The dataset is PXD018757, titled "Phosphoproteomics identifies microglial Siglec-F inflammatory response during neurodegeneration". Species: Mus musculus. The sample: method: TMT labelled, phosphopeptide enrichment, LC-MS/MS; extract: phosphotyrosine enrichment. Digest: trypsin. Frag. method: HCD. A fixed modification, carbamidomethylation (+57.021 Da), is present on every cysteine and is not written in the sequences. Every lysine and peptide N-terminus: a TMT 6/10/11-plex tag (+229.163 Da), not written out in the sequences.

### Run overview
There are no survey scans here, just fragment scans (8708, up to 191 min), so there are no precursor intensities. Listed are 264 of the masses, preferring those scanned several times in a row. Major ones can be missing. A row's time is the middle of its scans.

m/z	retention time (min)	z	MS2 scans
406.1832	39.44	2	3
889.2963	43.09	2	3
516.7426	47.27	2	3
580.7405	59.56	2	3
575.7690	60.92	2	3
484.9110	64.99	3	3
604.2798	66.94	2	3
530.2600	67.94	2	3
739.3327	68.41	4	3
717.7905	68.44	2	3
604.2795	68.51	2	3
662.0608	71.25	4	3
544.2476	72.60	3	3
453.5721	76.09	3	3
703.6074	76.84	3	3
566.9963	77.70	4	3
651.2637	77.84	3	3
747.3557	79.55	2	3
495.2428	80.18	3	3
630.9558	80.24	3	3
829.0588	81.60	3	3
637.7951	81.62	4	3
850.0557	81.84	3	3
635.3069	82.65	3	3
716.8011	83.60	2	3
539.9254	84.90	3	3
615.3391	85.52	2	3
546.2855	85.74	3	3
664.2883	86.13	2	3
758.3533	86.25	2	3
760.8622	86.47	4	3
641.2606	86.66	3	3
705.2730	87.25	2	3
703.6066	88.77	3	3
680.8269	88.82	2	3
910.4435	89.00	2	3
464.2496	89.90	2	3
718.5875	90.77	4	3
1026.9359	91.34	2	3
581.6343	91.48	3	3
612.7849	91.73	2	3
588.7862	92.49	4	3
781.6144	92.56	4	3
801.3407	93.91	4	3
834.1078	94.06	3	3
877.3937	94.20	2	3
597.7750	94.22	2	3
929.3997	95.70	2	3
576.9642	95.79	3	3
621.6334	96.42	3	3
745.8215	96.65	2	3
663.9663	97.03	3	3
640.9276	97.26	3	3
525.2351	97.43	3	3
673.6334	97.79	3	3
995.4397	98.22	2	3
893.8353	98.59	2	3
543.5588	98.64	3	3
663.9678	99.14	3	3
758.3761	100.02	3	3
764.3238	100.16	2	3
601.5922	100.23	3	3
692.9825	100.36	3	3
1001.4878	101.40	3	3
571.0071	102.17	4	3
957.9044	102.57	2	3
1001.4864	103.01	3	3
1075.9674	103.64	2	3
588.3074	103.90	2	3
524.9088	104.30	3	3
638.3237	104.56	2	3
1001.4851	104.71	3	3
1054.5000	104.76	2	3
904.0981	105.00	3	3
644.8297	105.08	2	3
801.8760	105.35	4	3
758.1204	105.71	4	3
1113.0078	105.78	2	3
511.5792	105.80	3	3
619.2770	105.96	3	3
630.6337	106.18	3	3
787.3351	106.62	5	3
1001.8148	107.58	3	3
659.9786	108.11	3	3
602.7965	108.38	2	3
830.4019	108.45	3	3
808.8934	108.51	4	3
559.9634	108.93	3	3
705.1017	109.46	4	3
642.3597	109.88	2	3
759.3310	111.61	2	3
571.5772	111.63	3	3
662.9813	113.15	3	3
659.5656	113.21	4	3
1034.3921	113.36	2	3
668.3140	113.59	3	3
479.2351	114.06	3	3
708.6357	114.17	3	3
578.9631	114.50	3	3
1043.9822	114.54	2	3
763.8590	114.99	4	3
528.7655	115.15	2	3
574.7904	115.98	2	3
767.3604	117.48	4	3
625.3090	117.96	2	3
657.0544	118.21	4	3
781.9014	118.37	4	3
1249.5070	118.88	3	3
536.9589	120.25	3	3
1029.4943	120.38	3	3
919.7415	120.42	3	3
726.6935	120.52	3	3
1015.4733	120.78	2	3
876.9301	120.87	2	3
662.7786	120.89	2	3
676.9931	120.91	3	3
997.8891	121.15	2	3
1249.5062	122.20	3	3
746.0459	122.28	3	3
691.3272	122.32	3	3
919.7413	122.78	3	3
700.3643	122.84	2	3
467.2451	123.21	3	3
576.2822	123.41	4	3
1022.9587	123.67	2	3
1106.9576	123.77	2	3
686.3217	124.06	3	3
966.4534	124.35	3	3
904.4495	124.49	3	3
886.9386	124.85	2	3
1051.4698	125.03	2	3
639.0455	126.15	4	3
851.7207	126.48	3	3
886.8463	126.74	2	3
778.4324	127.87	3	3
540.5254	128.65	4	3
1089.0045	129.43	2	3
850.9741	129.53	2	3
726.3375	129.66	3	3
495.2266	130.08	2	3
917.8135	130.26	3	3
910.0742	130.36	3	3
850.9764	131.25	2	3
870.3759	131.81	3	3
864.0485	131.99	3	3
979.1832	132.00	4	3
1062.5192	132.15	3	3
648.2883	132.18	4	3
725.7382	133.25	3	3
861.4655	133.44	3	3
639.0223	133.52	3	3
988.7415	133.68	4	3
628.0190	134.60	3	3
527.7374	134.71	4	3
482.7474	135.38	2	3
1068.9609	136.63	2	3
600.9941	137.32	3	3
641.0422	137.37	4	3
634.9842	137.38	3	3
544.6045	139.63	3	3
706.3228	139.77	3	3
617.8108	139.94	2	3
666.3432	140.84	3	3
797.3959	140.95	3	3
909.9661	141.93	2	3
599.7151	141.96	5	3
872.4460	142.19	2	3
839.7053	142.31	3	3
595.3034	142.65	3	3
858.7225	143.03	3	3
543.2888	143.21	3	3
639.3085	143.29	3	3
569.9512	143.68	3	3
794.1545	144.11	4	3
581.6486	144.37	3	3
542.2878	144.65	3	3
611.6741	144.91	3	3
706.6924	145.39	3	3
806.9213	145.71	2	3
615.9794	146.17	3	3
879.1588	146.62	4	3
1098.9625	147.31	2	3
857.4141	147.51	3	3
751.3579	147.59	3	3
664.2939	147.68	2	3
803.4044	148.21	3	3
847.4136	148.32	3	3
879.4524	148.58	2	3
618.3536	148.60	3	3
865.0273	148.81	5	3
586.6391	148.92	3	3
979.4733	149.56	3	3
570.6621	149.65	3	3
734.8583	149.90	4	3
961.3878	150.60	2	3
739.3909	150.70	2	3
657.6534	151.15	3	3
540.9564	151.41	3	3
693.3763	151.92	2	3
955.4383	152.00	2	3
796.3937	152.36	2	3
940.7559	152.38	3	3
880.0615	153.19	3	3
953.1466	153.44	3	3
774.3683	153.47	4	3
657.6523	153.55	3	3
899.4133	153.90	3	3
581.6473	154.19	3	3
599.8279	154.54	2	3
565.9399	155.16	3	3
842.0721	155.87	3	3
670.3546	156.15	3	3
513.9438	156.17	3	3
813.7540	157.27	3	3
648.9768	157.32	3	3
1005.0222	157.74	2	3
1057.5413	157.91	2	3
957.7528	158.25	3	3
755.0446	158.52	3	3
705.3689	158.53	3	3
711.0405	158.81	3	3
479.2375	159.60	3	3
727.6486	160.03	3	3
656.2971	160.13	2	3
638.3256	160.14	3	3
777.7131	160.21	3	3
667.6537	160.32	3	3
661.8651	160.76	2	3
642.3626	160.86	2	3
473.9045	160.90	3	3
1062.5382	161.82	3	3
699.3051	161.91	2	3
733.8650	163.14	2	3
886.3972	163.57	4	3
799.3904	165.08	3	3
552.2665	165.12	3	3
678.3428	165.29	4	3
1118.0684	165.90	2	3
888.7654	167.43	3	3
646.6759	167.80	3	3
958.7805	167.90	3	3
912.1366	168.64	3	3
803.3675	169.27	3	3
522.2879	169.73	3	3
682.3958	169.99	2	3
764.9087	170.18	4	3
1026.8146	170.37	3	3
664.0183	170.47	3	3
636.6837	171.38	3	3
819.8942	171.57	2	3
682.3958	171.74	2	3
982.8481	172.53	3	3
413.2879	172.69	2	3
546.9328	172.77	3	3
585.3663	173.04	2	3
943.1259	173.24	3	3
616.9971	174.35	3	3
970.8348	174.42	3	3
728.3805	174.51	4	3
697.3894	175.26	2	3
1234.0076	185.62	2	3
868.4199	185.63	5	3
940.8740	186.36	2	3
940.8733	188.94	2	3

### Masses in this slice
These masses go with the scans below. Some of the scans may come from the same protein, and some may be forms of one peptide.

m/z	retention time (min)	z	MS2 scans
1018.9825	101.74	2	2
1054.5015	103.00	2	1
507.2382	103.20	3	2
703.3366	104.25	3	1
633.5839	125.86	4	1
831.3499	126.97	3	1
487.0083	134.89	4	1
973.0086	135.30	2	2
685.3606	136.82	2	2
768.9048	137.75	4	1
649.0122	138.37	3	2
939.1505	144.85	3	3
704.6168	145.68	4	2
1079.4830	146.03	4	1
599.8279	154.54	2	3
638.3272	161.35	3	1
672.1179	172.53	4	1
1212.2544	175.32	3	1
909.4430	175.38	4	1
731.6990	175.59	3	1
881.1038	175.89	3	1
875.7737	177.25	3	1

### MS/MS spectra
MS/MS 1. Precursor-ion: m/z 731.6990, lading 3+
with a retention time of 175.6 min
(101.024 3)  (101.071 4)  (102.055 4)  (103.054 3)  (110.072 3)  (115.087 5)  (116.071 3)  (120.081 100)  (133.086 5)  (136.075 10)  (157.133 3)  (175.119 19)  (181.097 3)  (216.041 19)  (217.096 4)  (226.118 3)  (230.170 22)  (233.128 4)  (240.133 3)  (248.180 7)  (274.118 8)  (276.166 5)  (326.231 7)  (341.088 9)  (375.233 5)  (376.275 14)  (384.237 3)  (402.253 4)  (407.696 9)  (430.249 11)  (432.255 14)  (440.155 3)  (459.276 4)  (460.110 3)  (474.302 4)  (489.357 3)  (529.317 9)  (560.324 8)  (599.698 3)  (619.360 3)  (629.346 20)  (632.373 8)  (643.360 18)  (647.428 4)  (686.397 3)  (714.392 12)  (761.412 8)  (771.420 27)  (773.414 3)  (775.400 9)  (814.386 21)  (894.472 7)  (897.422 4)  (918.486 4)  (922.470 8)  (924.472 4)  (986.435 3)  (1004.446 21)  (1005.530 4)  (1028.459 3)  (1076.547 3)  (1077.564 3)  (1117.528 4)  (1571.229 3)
Interpreted peaks: imm(E) at 102.055 | imm(F) at 120.081 | imm(Y) at 136.075 | y1+ at 175.119 | imm(Y(ph)) at 216.041 | whole tag at 230.170 | y3+ at 375.233 | a2+ at 402.253 | b2+ at 430.249 | y4+ at 432.255 | internal Y[+79.9663]ES at 460.110 | b3+ at 529.317 | y6+ at 632.373 | b4+ at 643.360 | b5+ at 714.392 | y7+ at 761.412 | b6+ at 771.420 | b7+ at 918.486 | y8-H2O+ at 986.435 | y8+ at 1004.446 | b9+ at 1076.547 | y9+ at 1117.528
Top hit: AEVNAGFSAIY[+79.9663]ESIGSLR, 0.99
From: Protein FAM81A (Fam81a, Q3UXZ6)

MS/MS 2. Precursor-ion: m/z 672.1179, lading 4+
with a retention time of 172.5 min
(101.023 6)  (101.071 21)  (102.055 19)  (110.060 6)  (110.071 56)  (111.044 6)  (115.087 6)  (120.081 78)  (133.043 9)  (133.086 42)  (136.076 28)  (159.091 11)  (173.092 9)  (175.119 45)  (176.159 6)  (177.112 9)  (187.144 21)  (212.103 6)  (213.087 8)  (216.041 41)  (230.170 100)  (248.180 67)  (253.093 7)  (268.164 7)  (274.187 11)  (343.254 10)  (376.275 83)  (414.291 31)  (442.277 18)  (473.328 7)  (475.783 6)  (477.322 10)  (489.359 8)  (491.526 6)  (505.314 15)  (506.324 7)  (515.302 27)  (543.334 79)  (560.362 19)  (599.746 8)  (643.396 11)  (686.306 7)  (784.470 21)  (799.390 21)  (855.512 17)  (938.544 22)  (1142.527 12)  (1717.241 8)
Interpreted peaks: imm(Q) at 101.071 | imm(E) at 102.055 | imm(C(cam)) at 133.043 | imm(Y) at 136.076 | y1+ at 175.119 | imm(Y(ph)) at 216.041 | whole tag at 230.170 | internal PAV at 268.164 | y2+ at 274.187 | b1+ at 343.254 | b2+ at 414.291 | y4+ at 442.277 | b3+ at 543.334 | b5+ at 784.470 | b6+ at 855.512 | b7-H2O+ at 938.544
Top hit: LAEQIATLCATLKEY[+79.9663]PAVR, 0.85
From: Syntaxin-binding protein 1 (Stxbp1, O08599)

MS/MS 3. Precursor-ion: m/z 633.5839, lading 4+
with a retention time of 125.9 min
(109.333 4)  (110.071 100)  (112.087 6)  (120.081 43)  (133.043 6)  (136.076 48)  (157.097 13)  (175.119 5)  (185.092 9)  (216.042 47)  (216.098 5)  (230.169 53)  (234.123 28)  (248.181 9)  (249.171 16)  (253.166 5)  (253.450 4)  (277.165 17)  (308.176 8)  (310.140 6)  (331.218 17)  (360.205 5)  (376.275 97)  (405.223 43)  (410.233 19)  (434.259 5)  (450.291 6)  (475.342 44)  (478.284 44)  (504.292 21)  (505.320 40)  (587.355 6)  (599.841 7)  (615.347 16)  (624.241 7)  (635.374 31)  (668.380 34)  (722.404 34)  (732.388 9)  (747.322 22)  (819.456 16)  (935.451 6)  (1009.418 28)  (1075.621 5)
Interpreted peaks: imm(H) at 110.071 | imm(R-NH3) at 112.087 | imm(F) at 120.081 | imm(Y) at 136.076 | imm(Y(ph)) at 216.042 | internal SQ at 216.098 | whole tag at 230.169 | y2++ at 253.166 | b3++ at 308.176 | internal PPD at 310.140 | b1+ at 331.218 | y1+ at 376.275 | a2+ at 450.291 | b2+ at 478.284 | y2+ at 505.320 | a3+ at 587.355 | b3+ at 615.347 | y3+ at 668.380
Top hit: TFHSQLLRPPDY[+79.9663]VYEK, 0.65; or TFHS[+79.9663]QLLRPPDYVYEK, 0.25
From: Transmembrane protein 132B (Tmem132b, F7BAB2)

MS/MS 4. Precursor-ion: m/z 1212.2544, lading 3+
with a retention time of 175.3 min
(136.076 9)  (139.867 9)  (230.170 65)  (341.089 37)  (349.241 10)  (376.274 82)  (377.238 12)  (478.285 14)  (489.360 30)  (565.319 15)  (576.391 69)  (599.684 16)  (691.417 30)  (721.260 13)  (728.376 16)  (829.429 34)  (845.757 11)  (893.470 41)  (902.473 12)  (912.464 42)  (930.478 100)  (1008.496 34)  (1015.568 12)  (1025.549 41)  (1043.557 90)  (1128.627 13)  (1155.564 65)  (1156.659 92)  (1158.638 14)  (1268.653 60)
Interpreted peaks: imm(Y) at 136.076 | whole tag at 230.170 | a1+ at 349.241 | y1+ at 376.274 | b1+ at 377.238 | b2+ at 478.285 | y2+ at 489.360 | b3+ at 565.319 | y3+ at 576.391 | y4+ at 691.417 | b4+ at 728.376 | b5+ at 829.429 | y6+ at 893.470 | b6-H2O+ at 912.464 | b6+ at 930.478 | y7+ at 1008.496 | a7+ at 1015.568 | b7-H2O+ at 1025.549 | b7+ at 1043.557 | y8+ at 1155.564 | b8+ at 1156.659 | y9+ at 1268.653
Top hit: FTSYTTILPEDGGPYTNS[+79.9663]ILFDSDDSIK, 0.35; or FTSYTTILPEDGGPY[+79.9663]TNSILFDSDDSIK, 0.35; or FTSYTTILPEDGGPYT[+79.9663]NSILFDSDDSIK, 0.25
From: Transmembrane protein 132B (Tmem132b, F7BAB2)

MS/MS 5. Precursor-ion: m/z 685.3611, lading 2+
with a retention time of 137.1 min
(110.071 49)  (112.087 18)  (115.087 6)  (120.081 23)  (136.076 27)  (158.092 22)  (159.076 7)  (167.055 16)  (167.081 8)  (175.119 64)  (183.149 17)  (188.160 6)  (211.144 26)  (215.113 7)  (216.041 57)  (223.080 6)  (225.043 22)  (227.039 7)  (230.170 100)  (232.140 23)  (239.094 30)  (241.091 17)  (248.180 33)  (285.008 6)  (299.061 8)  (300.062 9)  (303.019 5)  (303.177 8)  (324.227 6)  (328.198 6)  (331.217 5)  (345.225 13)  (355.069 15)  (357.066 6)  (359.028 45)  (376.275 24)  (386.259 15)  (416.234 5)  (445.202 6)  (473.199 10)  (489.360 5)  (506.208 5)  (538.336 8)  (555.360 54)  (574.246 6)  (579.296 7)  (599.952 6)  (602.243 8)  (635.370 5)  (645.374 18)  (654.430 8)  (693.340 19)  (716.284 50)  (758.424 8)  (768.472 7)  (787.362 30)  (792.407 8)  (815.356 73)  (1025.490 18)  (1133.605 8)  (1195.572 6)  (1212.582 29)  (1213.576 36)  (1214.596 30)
Interpreted peaks: imm(R-NH3) at 112.087 | imm(Y) at 136.076 | y1-NH3+ at 158.092 | y1+ at 175.119 | y2-NH3+ at 215.113 | imm(Y(ph)) at 216.041 | whole tag at 230.170 | y2+ at 232.140 | internal PLI at 324.227 | y3-NH3+ at 328.198 | y3+ at 345.225 | a1+ at 445.202 | b1+ at 473.199 | y5-NH3+ at 538.336 | y5+ at 555.360 | a2+ at 574.246 | b2+ at 602.243 | y6+ at 654.430 | b3+ at 716.284 | y7+ at 768.472 | a4+ at 787.362 | b4+ at 815.356 | b6+ at 1025.490
Top hit: Y[+79.9663]ENVPLIGR, 0.99
From: Protein tweety homolog 2 (Ttyh2, Q3TH73)

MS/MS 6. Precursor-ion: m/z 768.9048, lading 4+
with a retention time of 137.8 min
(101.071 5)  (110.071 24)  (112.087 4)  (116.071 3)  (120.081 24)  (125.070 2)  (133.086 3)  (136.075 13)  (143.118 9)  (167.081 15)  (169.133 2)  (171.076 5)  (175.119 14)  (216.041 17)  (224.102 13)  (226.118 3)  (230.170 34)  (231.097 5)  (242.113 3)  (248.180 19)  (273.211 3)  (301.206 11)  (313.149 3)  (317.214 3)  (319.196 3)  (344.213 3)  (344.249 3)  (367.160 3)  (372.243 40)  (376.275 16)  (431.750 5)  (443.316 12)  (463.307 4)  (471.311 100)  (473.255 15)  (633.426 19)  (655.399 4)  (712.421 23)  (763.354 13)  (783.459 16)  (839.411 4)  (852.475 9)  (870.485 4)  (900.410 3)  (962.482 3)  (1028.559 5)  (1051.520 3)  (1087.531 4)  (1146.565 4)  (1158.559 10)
Interpreted peaks: imm(R-NH3) at 112.087 | imm(Y) at 136.075 | y1+ at 175.119 | imm(Y(ph)) at 216.041 | internal PSG-H2O at 224.102 | whole tag at 230.170 | internal PSG at 242.113 | a1+ at 273.211 | b1+ at 301.206 | internal PSGA at 313.149 | y3++ at 317.214 | a2+ at 344.249 | b2+ at 372.243 | y5++ at 431.750 | a3+ at 443.316 | b3+ at 471.311 | y3+ at 633.426 | b5+ at 655.399 | b6+ at 712.421 | b7+ at 783.459 | b8-H2O+ at 852.475 | b8+ at 870.485 | b10+ at 1028.559 | y15++ at 1051.520
Top hit: AAVPSGASTGIY[+79.9663]EALELRDNDKTR, 0.98
From: Alpha-enolase (Eno1, P17182)

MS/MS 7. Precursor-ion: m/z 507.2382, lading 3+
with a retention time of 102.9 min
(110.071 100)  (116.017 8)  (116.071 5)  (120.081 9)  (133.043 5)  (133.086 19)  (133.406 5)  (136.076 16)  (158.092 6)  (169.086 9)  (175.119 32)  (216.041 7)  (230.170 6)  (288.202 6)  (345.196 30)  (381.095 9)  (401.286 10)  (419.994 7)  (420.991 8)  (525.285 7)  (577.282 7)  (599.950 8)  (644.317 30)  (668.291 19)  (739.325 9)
Interpreted peaks: imm(H) at 110.071 | imm(C(cam)) at 133.043 | imm(Y) at 136.076 | y1-NH3+ at 158.092 | y1+ at 175.119 | imm(Y(ph)) at 216.041 | whole tag at 230.170 | y2+ at 288.202 | b1+ at 345.196 | internal HY[+79.9663] at 381.095 | y3+ at 401.286 | y4+ at 644.317 | b3+ at 668.291 | b4+ at 739.325
Top hit: DYCAHY[+79.9663]LIR, 0.99
From: NADH dehydrogenase [ubiquinone] 1 beta subcomplex subunit 7 (Ndufb7, Q9CR61)

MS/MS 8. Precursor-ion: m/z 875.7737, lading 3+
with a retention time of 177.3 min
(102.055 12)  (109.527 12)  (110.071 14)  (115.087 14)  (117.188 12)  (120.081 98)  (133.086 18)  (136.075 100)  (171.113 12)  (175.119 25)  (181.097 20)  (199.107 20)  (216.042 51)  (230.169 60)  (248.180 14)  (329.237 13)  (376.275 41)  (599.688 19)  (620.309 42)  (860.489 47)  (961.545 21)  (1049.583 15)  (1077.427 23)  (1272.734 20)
Interpreted peaks: imm(Y) at 136.075 | internal AV at 171.113 | y1+ at 175.119 | internal PT-H2O at 181.097 | internal PT at 199.107 | imm(Y(ph)) at 216.042 | whole tag at 230.169 | b1+ at 329.237 | b3+ at 620.309 | y8+ at 860.489 | y9+ at 961.545 | b6+ at 1077.427 | y12+ at 1272.734
Top hit: VCMVY[+79.9663]DLYPTLTPLAVAYAR, 0.90
From: Bifunctional purine biosynthesis protein ATIC (Atic, Q9CWJ9)

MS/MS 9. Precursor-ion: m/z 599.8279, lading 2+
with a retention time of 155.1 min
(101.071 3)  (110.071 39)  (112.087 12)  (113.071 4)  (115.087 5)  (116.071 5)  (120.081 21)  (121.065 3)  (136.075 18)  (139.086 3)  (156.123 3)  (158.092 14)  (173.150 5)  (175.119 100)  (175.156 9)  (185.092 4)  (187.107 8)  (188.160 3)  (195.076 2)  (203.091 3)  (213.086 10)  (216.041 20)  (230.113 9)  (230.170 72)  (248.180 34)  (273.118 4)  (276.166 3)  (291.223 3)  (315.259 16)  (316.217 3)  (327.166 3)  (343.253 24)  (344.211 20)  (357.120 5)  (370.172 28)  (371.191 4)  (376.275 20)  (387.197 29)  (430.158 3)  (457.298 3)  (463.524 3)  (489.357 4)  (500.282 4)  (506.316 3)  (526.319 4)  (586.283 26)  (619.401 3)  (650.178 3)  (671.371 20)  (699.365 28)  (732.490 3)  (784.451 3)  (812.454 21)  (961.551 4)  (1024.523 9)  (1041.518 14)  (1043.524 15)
Interpreted peaks: imm(R-NH3) at 112.087 | imm(Y) at 136.075 | y1-NH3+ at 158.092 | y1+ at 175.119 | internal PD-CO at 185.092 | internal PD at 213.086 | imm(Y(ph)) at 216.041 | whole tag at 230.170 | y2-NH3+ at 273.118 | a1+ at 315.259 | b1+ at 343.253 | internal Y[+79.9663]L at 357.120 | y3-NH3+ at 370.172 | y3+ at 387.197 | y4+ at 500.282 | b2+ at 586.283 | a3+ at 671.371 | b3+ at 699.365 | a4+ at 784.451 | b4+ at 812.454 | b6+ at 1024.523
Top hit: IY[+79.9663]LLPDR, 0.99
From: Synaptotagmin-3 (Syt3, O35681) (or a close relative)

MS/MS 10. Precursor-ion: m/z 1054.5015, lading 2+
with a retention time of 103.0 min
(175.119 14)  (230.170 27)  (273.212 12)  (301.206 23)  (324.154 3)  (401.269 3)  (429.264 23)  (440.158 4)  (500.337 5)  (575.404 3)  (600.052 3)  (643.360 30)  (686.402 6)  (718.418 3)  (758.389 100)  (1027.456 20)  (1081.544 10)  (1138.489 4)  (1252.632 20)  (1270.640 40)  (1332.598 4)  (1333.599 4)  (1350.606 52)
Interpreted peaks: y1+ at 175.119 | whole tag at 230.170 | a1+ at 273.212 | b1+ at 301.206 | internal PPE at 324.154 | a2+ at 401.269 | b2+ at 429.264 | internal PVY[+79.9663] at 440.158 | a3+ at 500.337 | b4+ at 643.360 | b5+ at 758.389 | y8+ at 1027.456 | b8+ at 1081.544 | y9-H2O+ at 1138.489 | y11-H2O+ at 1332.598 | y11-H2O+ isotope at 1333.599 | y11+ at 1350.606
Top hit: AQVDDPPEPVY[+79.9663]ANVER, 0.90
From: Isoform 2 of Rho GTPase-activating protein 27 (Arhgap27, A2AB59-2)

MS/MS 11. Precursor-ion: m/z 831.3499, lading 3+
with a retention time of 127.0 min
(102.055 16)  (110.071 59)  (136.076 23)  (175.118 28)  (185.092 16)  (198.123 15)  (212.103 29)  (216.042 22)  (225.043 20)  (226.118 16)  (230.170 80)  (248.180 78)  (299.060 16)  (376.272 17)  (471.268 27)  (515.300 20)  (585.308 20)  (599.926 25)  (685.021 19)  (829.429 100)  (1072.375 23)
Interpreted peaks: imm(Y) at 136.076 | y1+ at 175.118 | imm(Y(ph)) at 216.042 | whole tag at 230.170 | y4+ at 471.268 | y5+ at 585.308 | y7+ at 829.429 | b6-NH3+ at 1072.375
Top hit: DRDY[+79.9663]DDIDDDDPFNPQAR with an M+1 precursor, 0.60
From: Protein tweety homolog 2 (Ttyh2, Q3TH73), if the peptide is right

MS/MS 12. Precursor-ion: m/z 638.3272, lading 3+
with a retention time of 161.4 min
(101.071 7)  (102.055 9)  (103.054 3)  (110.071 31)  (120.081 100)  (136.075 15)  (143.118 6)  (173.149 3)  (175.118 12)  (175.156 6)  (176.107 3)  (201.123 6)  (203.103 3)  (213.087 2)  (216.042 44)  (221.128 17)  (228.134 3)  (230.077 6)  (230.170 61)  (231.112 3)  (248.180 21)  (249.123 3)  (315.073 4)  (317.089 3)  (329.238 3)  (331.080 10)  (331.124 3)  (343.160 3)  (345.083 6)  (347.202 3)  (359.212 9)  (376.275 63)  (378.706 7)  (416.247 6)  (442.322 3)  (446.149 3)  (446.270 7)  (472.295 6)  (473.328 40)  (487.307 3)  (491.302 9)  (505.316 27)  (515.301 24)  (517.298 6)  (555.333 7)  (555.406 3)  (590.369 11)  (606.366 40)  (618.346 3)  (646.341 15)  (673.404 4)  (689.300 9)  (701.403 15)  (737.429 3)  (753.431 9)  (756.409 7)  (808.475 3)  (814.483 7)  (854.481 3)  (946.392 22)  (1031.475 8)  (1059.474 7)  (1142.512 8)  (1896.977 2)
Interpreted peaks: imm(E) at 102.055 | imm(F) at 120.081 | imm(Y) at 136.075 | imm(Y(ph)) at 216.042 | internal TF-CO at 221.128 | whole tag at 230.170 | internal TF-H2O at 231.112 | internal TF at 249.123 | y1+ at 376.275 | b1+ at 416.247 | y2-H2O+ at 487.307 | y2+ at 505.316 | b2+ at 517.298 | y3+ at 606.366 | a3+ at 618.346 | b3+ at 646.341 | y4+ at 753.431 | y5+ at 854.481 | b5+ at 946.392 | a6+ at 1031.475 | b6+ at 1059.474 | b7-H2O+ at 1142.512
Top hit: WTEY[+79.9663]GLTFTEK, 0.99
From: Non-selective voltage-gated ion channel VDAC1 (Vdac1, Q60932)

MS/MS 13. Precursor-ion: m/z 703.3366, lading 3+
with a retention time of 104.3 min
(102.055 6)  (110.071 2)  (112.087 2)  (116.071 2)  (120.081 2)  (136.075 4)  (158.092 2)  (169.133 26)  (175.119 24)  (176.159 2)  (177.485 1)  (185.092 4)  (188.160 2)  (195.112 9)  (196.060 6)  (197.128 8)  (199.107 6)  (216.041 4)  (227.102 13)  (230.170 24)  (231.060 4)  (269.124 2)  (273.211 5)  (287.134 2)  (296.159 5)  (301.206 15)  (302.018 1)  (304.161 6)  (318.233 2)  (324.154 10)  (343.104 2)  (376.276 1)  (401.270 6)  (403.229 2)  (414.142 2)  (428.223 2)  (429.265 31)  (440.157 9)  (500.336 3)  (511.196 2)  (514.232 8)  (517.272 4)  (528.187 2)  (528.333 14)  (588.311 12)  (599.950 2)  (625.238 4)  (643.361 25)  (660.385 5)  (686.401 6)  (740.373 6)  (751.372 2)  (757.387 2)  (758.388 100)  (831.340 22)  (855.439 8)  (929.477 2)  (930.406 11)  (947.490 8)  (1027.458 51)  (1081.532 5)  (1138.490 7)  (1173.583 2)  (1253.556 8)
The same neutral mass as scan 10, at another charge. The peaks in common include scan 10's b1+, b2+, b4+, b5+, b8+, y1+ and y8+.
Interpreted peaks: imm(E) at 102.055 | imm(R-NH3) at 112.087 | imm(Y) at 136.075 | y1-NH3+ at 158.092 | internal PV-CO at 169.133 | y1+ at 175.119 | internal PP at 195.112 | internal PV at 197.128 | internal PE-CO at 199.107 | imm(Y(ph)) at 216.041 | internal PE at 227.102 | whole tag at 230.170 | internal DD at 231.060 | a1+ at 273.211 | y2-NH3+ at 287.134 | b1+ at 301.206 | y2+ at 304.161 | internal PPE at 324.154 | internal VY[+79.9663] at 343.104 | a2+ at 401.270 | y3+ at 403.229 | internal VY[+79.9663]A at 414.142 | b2+ at 429.265 | internal PVY[+79.9663] at 440.157 | a3+ at 500.336 | internal PVY[+79.9663]A at 511.196 | y8++ at 514.232 | y4+ at 517.272 | internal VY[+79.9663]AN at 528.187 | b3+ at 528.333 | y5+ at 588.311 | internal PVY[+79.9663]AN at 625.238 | b4+ at 643.361 | b5-H2O+ at 740.373 | b5+ at 758.388 | y6+ at 831.340 | b6+ at 855.439 | y7+ at 930.406 | y8+ at 1027.458 | b8+ at 1081.532 | y9-H2O+ at 1138.490 | y10+ at 1253.556
Top hit: AQVDDPPEPVY[+79.9663]ANVER, 0.99
From: Isoform 2 of Rho GTPase-activating protein 27 (Arhgap27, A2AB59-2)

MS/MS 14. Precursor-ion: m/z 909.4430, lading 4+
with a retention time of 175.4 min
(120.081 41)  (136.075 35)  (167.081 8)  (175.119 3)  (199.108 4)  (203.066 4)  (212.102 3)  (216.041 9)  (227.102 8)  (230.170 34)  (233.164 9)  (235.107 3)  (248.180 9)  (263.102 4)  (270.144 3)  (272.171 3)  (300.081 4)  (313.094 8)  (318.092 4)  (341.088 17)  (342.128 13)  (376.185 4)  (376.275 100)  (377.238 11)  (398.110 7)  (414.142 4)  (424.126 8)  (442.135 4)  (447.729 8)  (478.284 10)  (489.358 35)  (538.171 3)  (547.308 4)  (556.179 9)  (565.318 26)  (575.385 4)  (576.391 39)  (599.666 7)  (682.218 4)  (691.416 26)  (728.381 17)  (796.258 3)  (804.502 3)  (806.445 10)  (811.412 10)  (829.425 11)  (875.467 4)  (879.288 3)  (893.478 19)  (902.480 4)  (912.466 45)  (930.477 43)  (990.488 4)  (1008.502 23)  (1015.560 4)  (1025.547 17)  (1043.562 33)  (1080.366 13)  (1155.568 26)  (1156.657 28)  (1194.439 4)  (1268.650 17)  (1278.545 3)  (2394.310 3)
Interpreted peaks: imm(F) at 120.081 | imm(Y) at 136.075 | internal PE-CO at 199.108 | internal DS at 203.066 | internal GGP at 212.102 | internal PE at 227.102 | whole tag at 230.170 | internal FD-CO at 235.107 | internal FD at 263.102 | internal DSD-H2O at 300.081 | internal DSD at 318.092 | internal PED at 342.128 | internal LFD at 376.185 | y1+ at 376.275 | b1+ at 377.238 | b2+ at 478.284 | y2+ at 489.358 | b3-H2O+ at 547.308 | b3+ at 565.318 | y3+ at 576.391 | y4+ at 691.416 | b4+ at 728.381 | y5+ at 806.445 | b5-H2O+ at 811.412 | b5+ at 829.425 | y6-H2O+ at 875.467 | y6+ at 893.478 | a6+ at 902.480 | b6-H2O+ at 912.466 | b6+ at 930.477 | y7-H2O+ at 990.488 | y7+ at 1008.502 | a7+ at 1015.560 | b7-H2O+ at 1025.547 | b7+ at 1043.562 | y8+ at 1155.568 | y9+ at 1268.650
Top hit: FTSYTTILPEDGGPYTNS[+79.9663]ILFDSDDSIK, 0.35; or FTSYTTILPEDGGPY[+79.9663]TNSILFDSDDSIK, 0.35; or FTSYTTILPEDGGPYT[+79.9663]NSILFDSDDSIK, 0.30
From: Transmembrane protein 132B (Tmem132b, F7BAB2)

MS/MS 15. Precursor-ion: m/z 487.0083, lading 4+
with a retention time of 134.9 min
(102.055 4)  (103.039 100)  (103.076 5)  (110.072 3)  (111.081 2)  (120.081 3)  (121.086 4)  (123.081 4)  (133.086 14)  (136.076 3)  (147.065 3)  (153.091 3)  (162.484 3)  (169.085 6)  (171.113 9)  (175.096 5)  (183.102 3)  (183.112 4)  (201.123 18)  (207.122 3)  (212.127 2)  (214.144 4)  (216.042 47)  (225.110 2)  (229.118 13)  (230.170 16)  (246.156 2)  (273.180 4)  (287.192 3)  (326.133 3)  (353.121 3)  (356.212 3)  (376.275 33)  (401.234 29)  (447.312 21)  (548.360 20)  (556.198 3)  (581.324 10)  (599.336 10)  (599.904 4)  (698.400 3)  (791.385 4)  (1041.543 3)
Interpreted peaks: imm(E) at 102.055 | imm(Y) at 136.076 | imm(Y(ph)) at 216.042 | whole tag at 230.170 | b1+ at 287.192 | y1+ at 376.275 | b2+ at 401.234 | y2+ at 447.312 | y3+ at 548.360 | b4-H2O+ at 581.324 | b4+ at 599.336 | b5+ at 698.400 | y4+ at 791.385 | b8+ at 1041.543
Top hit: GNPTVEVDLY[+79.9663]TAK, 0.99
From: Alpha-enolase (Eno1, P17182) (or a close relative)

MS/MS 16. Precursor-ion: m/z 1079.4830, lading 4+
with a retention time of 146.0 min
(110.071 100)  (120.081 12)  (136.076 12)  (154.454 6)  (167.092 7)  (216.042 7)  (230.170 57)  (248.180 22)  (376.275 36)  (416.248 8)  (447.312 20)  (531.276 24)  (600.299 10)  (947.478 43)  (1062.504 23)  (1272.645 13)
Interpreted peaks: imm(H) at 110.071 | imm(F) at 120.081 | imm(Y) at 136.076 | imm(Y(ph)) at 216.042 | whole tag at 230.170 | y1+ at 376.275 | b1+ at 416.248 | y2+ at 447.312 | b2+ at 531.276 | b3-H3PO4+ at 600.299 | y6+ at 947.478 | y7+ at 1062.504 | y9+ at 1272.645
Top hit: WDS[+79.9663]YDNFSGHREDGMEEVVGHTQGPLDGSLY[+79.9663]AK, 0.65; or WDSY[+79.9663]DNFSGHREDGMEEVVGHTQGPLDGSLY[+79.9663]AK, 0.15; or WDSYDNFS[+79.9663]GHREDGMEEVVGHTQGPLDGSLY[+79.9663]AK, 0.05
From: Tensin-1 (Tns1, E9Q0S6)

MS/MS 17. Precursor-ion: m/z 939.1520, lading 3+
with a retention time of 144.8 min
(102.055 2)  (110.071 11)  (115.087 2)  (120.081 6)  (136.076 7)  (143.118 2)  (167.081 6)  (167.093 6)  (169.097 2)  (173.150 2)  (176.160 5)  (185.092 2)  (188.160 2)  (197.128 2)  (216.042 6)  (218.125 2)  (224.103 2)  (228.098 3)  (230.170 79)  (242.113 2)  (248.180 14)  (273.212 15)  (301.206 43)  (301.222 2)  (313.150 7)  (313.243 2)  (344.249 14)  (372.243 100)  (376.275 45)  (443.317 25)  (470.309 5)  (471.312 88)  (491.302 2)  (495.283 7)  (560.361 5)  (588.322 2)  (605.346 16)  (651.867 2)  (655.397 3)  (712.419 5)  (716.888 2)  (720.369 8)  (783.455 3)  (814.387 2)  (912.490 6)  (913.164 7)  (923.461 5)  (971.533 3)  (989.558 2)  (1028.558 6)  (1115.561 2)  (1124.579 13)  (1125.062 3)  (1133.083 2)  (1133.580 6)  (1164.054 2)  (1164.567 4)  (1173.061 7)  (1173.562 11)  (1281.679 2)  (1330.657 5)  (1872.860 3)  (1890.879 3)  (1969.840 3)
Relative to scan 6, the neutral mass is about 257.16 Da lighter. Recurring here: that scan's b1+, b2+, b3+, b5+, b6+, b7+ and b10+. Shifted by that mass: scan 6's y3+ to 376.275 (y1+ here).
Interpreted peaks: imm(E) at 102.055 | imm(Y) at 136.076 | internal PS-H2O at 167.081 | internal PS at 185.092 | internal VP at 197.128 | imm(Y(ph)) at 216.042 | internal PSG-H2O at 224.103 | whole tag at 230.170 | internal PSG at 242.113 | a1+ at 273.212 | b1+ at 301.206 | internal PSGA at 313.150 | a2+ at 344.249 | b2+ at 372.243 | y1+ at 376.275 | a3+ at 443.317 | b3+ at 471.312 | y2+ at 491.302 | y6++ at 495.283 | y3-NH3+ at 588.322 | y3+ at 605.346 | y9++ at 651.867 | b5+ at 655.397 | b6+ at 712.419 | y4+ at 720.369 | b7+ at 783.455 | b9+ at 971.533 | y6+ at 989.558 | b10+ at 1028.558 | y19-H2O++ at 1164.054 | y19++ at 1173.061 | y19++ isotope at 1173.562
Top hit: AAVPSGASTGIY[+79.9663]EALELRDNDK, 0.99
From: Alpha-enolase (Eno1, P17182)

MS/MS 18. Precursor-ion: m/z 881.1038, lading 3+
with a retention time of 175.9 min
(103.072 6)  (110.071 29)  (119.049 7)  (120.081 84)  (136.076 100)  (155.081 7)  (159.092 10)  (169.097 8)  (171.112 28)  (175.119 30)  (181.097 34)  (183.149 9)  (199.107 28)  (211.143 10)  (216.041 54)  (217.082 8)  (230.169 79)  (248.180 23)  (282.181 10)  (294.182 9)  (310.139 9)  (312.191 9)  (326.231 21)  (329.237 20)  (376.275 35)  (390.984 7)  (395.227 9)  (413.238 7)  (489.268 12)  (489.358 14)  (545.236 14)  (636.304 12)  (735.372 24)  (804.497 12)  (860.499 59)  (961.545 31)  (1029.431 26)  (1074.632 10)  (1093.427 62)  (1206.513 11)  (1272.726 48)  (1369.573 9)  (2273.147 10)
Compared with scan 8, the neutral mass is about 15.99 Da heavier. Shared peaks include scan 8's b1+, y1+, y8+, y9+ and y12+. Moved by the same mass: scan 8's b3+ to 636.304, b6+ to 1093.427.
Interpreted peaks: imm(Y) at 136.076 | internal AV at 171.112 | y1+ at 175.119 | internal PT-H2O at 181.097 | internal PL-CO at 183.149 | internal PT at 199.107 | internal PL at 211.143 | imm(Y(ph)) at 216.041 | whole tag at 230.169 | internal PLA at 282.181 | internal PTL-H2O at 294.182 | internal PTL at 312.191 | b1+ at 329.237 | internal PTLT at 413.238 | b2+ at 489.268 | b3+ at 636.304 | b4+ at 735.372 | y8+ at 860.499 | y9+ at 961.545 | b6-CH4SO+ at 1029.431 | y10+ at 1074.632 | b6+ at 1093.427 | b7+ at 1206.513 | y12+ at 1272.726 | b8+ at 1369.573
Top hit: VCM[+15.9949]VY[+79.9663]DLYPTLTPLAVAYAR, 0.99
From: Bifunctional purine biosynthesis protein ATIC (Atic, Q9CWJ9)

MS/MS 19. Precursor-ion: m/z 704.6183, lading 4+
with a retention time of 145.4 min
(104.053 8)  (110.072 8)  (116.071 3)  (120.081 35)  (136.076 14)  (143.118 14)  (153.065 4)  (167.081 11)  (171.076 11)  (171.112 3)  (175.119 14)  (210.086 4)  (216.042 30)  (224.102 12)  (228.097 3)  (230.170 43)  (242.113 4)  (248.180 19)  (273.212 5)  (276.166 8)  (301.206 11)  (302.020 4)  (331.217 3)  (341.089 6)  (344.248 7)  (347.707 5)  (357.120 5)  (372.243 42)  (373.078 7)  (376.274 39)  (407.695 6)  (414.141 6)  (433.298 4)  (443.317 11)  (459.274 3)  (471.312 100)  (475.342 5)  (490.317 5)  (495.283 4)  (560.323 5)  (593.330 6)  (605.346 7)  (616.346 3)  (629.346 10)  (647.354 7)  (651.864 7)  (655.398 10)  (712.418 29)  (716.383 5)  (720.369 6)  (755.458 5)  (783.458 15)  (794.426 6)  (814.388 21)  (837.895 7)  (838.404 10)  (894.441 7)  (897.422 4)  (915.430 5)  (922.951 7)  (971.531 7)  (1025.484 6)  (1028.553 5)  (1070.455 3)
Same neutral mass as scan 17, in a different charge state. Recurring here: that scan's b7+, b9+, b10+, y1+, y3+, y4+, y6++ and y9++.
Interpreted peaks: imm(Y) at 136.076 | internal AV-CO at 143.118 | internal AV at 171.112 | imm(Y(ph)) at 216.042 | internal PSG-H2O at 224.102 | whole tag at 230.170 | internal PSG at 242.113 | a1+ at 273.212 | b1+ at 301.206 | a2+ at 344.248 | internal IY[+79.9663] at 357.120 | b2+ at 372.243 | internal Y[+79.9663]E at 373.078 | y1+ at 376.274 | internal GIY[+79.9663] at 414.141 | a3+ at 443.317 | b3+ at 471.312 | y6++ at 495.283 | y3+ at 605.346 | y8++ at 616.346 | y9++ at 651.864 | b5+ at 655.398 | b6+ at 712.418 | y10++ at 716.383 | y4+ at 720.369 | a7+ at 755.458 | b7+ at 783.458 | y11++ at 837.895 | y11++ isotope at 838.404 | y12++ at 894.441 | y13++ at 922.951 | b9+ at 971.531 | b10+ at 1028.553
Top hit: AAVPSGASTGIY[+79.9663]EALELRDNDK, 0.99
From: Alpha-enolase (Eno1, P17182)

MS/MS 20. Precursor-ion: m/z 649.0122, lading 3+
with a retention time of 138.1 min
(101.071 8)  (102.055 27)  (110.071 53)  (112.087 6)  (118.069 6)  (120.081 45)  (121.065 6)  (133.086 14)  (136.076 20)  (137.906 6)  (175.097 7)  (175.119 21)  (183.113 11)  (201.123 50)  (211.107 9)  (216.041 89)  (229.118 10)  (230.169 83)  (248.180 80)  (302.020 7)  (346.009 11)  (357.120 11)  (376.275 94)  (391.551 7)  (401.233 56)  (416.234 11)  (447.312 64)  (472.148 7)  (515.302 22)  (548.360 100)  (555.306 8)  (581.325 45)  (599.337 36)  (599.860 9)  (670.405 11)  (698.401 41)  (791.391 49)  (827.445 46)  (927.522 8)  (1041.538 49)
The same neutral mass as scan 15, in a different charge state, but 3 min later. Recurring here: scan 15's b2+, b4+, b5+, b8+, y1+, y2+, y3+ and y4+.
Interpreted peaks: imm(E) at 102.055 | imm(Y) at 136.076 | internal TV-H2O at 183.113 | internal TV at 201.123 | internal VE-H2O at 211.107 | imm(Y(ph)) at 216.041 | internal VE at 229.118 | whole tag at 230.169 | internal LY[+79.9663] at 357.120 | y1+ at 376.275 | b2+ at 401.233 | y2+ at 447.312 | internal DLY[+79.9663] at 472.148 | y3+ at 548.360 | b4-H2O+ at 581.325 | b4+ at 599.337 | a5+ at 670.405 | b5+ at 698.401 | y4+ at 791.391 | b6+ at 827.445 | b8+ at 1041.538
Top hit: GNPTVEVDLY[+79.9663]TAK, 0.99
From: Alpha-enolase (Eno1, P17182) (or a close relative)

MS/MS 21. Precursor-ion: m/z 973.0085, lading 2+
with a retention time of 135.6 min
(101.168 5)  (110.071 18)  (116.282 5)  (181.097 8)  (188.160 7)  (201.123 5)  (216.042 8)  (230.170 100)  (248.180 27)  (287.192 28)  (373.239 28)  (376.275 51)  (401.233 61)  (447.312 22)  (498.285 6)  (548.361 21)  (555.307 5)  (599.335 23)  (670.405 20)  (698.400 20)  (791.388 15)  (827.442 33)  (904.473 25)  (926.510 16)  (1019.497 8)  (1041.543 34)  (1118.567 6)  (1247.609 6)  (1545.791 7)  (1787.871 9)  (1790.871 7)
Same neutral mass as scan 15, at another charge. Recurring here: that scan's b2+, b4+, b5+, b8+, y1+, y2+, y3+ and y4+.
Interpreted peaks: internal TV at 201.123 | imm(Y(ph)) at 216.042 | whole tag at 230.170 | b1+ at 287.192 | a2+ at 373.239 | y1+ at 376.275 | b2+ at 401.233 | y2+ at 447.312 | b3+ at 498.285 | y3+ at 548.361 | b4+ at 599.335 | a5+ at 670.405 | b5+ at 698.400 | y4+ at 791.388 | b6+ at 827.442 | y5+ at 904.473 | b7+ at 926.510 | y6+ at 1019.497 | b8+ at 1041.543 | y7+ at 1118.567 | y8+ at 1247.609
Top hit: GNPTVEVDLY[+79.9663]TAK, 0.99
From: Alpha-enolase (Eno1, P17182) (or a close relative)

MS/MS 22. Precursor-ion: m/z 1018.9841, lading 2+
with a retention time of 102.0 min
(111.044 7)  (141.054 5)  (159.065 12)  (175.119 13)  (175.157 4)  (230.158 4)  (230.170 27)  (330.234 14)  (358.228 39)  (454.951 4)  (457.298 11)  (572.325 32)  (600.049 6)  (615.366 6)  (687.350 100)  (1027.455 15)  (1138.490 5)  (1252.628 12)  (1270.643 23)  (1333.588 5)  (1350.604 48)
Against scan 13, the neutral mass is about 71.03 Da lighter. Shared peaks include scan 13's y1+ and y8+. Moved by the same mass: that scan's b2+ to 358.228 (b1+ here), b3+ to 457.298 (b2+ here), b4+ to 572.325 (b3+ here), b5+ to 687.350 (b4+ here).
Interpreted peaks: y1+ at 175.119 | whole tag at 230.170 | a1+ at 330.234 | b1+ at 358.228 | b2+ at 457.298 | b3+ at 572.325 | b4+ at 687.350 | y8+ at 1027.455 | y9-H2O+ at 1138.490 | y11-NH3+ at 1333.588 | y11+ at 1350.604
Top hit: QVDDPPEPVY[+79.9663]ANVER, 0.90
From: Isoform 2 of Rho GTPase-activating protein 27 (Arhgap27, A2AB59-2) (or a close relative)

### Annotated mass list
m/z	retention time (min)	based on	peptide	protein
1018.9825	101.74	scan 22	QVDDPPEPVY[+79.9663]ANVER	Arhgap27 (or a close relative)
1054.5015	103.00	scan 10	AQVDDPPEPVY[+79.9663]ANVER	Arhgap27
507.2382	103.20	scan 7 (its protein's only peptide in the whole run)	DYCAHY[+79.9663]LIR	Ndufb7 (rests on one peptide)
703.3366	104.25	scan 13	AQVDDPPEPVY[+79.9663]ANVER	Arhgap27
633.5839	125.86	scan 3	TFHSQLLRPPDY[+79.9663]VYEK (site uncertain)	Tmem132b
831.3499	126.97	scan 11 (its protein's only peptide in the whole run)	DRDY[+79.9663]DDIDDDDPFNPQAR with an M+1 precursor (uncertain)	Ttyh2, if the peptide is right (rests on one peptide)
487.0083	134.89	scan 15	GNPTVEVDLY[+79.9663]TAK	Eno1 (or a close relative)
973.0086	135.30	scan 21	GNPTVEVDLY[+79.9663]TAK	Eno1 (or a close relative)
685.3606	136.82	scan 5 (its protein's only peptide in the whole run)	Y[+79.9663]ENVPLIGR	Ttyh2 (rests on one peptide)
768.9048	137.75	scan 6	AAVPSGASTGIY[+79.9663]EALELRDNDKTR	Eno1
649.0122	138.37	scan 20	GNPTVEVDLY[+79.9663]TAK	Eno1 (or a close relative)
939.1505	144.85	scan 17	AAVPSGASTGIY[+79.9663]EALELRDNDK	Eno1
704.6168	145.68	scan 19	AAVPSGASTGIY[+79.9663]EALELRDNDK	Eno1
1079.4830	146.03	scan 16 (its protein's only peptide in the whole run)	WDS[+79.9663]YDNFSGHREDGMEEVVGHTQGPLDGSLY[+79.9663]AK (site uncertain)	Tns1 (rests on one peptide)
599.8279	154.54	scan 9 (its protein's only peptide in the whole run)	IY[+79.9663]LLPDR	Syt3 (or a close relative) (rests on one peptide)
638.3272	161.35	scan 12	WTEY[+79.9663]GLTFTEK	Vdac1
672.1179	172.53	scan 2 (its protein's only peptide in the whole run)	LAEQIATLCATLKEY[+79.9663]PAVR	Stxbp1 (rests on one peptide)
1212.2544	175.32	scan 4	FTSYTTILPEDGGPYTNS[+79.9663]ILFDSDDSIK (site uncertain)	Tmem132b
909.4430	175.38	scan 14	FTSYTTILPEDGGPYTNS[+79.9663]ILFDSDDSIK (site uncertain)	Tmem132b
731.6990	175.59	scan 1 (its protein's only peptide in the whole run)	AEVNAGFSAIY[+79.9663]ESIGSLR	Fam81a (rests on one peptide)
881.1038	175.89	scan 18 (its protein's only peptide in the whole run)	VCM[+15.9949]VY[+79.9663]DLYPTLTPLAVAYAR	Atic (rests on one peptide)
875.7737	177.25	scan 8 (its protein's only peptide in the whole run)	VCMVY[+79.9663]DLYPTLTPLAVAYAR	Atic (rests on one peptide)

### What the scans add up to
- Scans 3, 4 and 14: 2 peptides of Transmembrane protein 132B (Tmem132b, F7BAB2). These scans cover residues 992-1007 and 1026-1053 of its 1078 residues.
- Scans 6, 15, 17, 19, 20 and 21: 3 peptides of Alpha-enolase (Eno1, P17182). These scans cover residues 16-28 and 33-56 of its 434 residues. 1 of the peptides could also come from a close relative.
- Scans 10, 13 and 22: 2 peptides of Isoform 2 of Rho GTPase-activating protein 27 (Arhgap27, A2AB59-2). These scans cover residues 18-33 of its 670 residues. 1 of the peptides could also come from a close relative.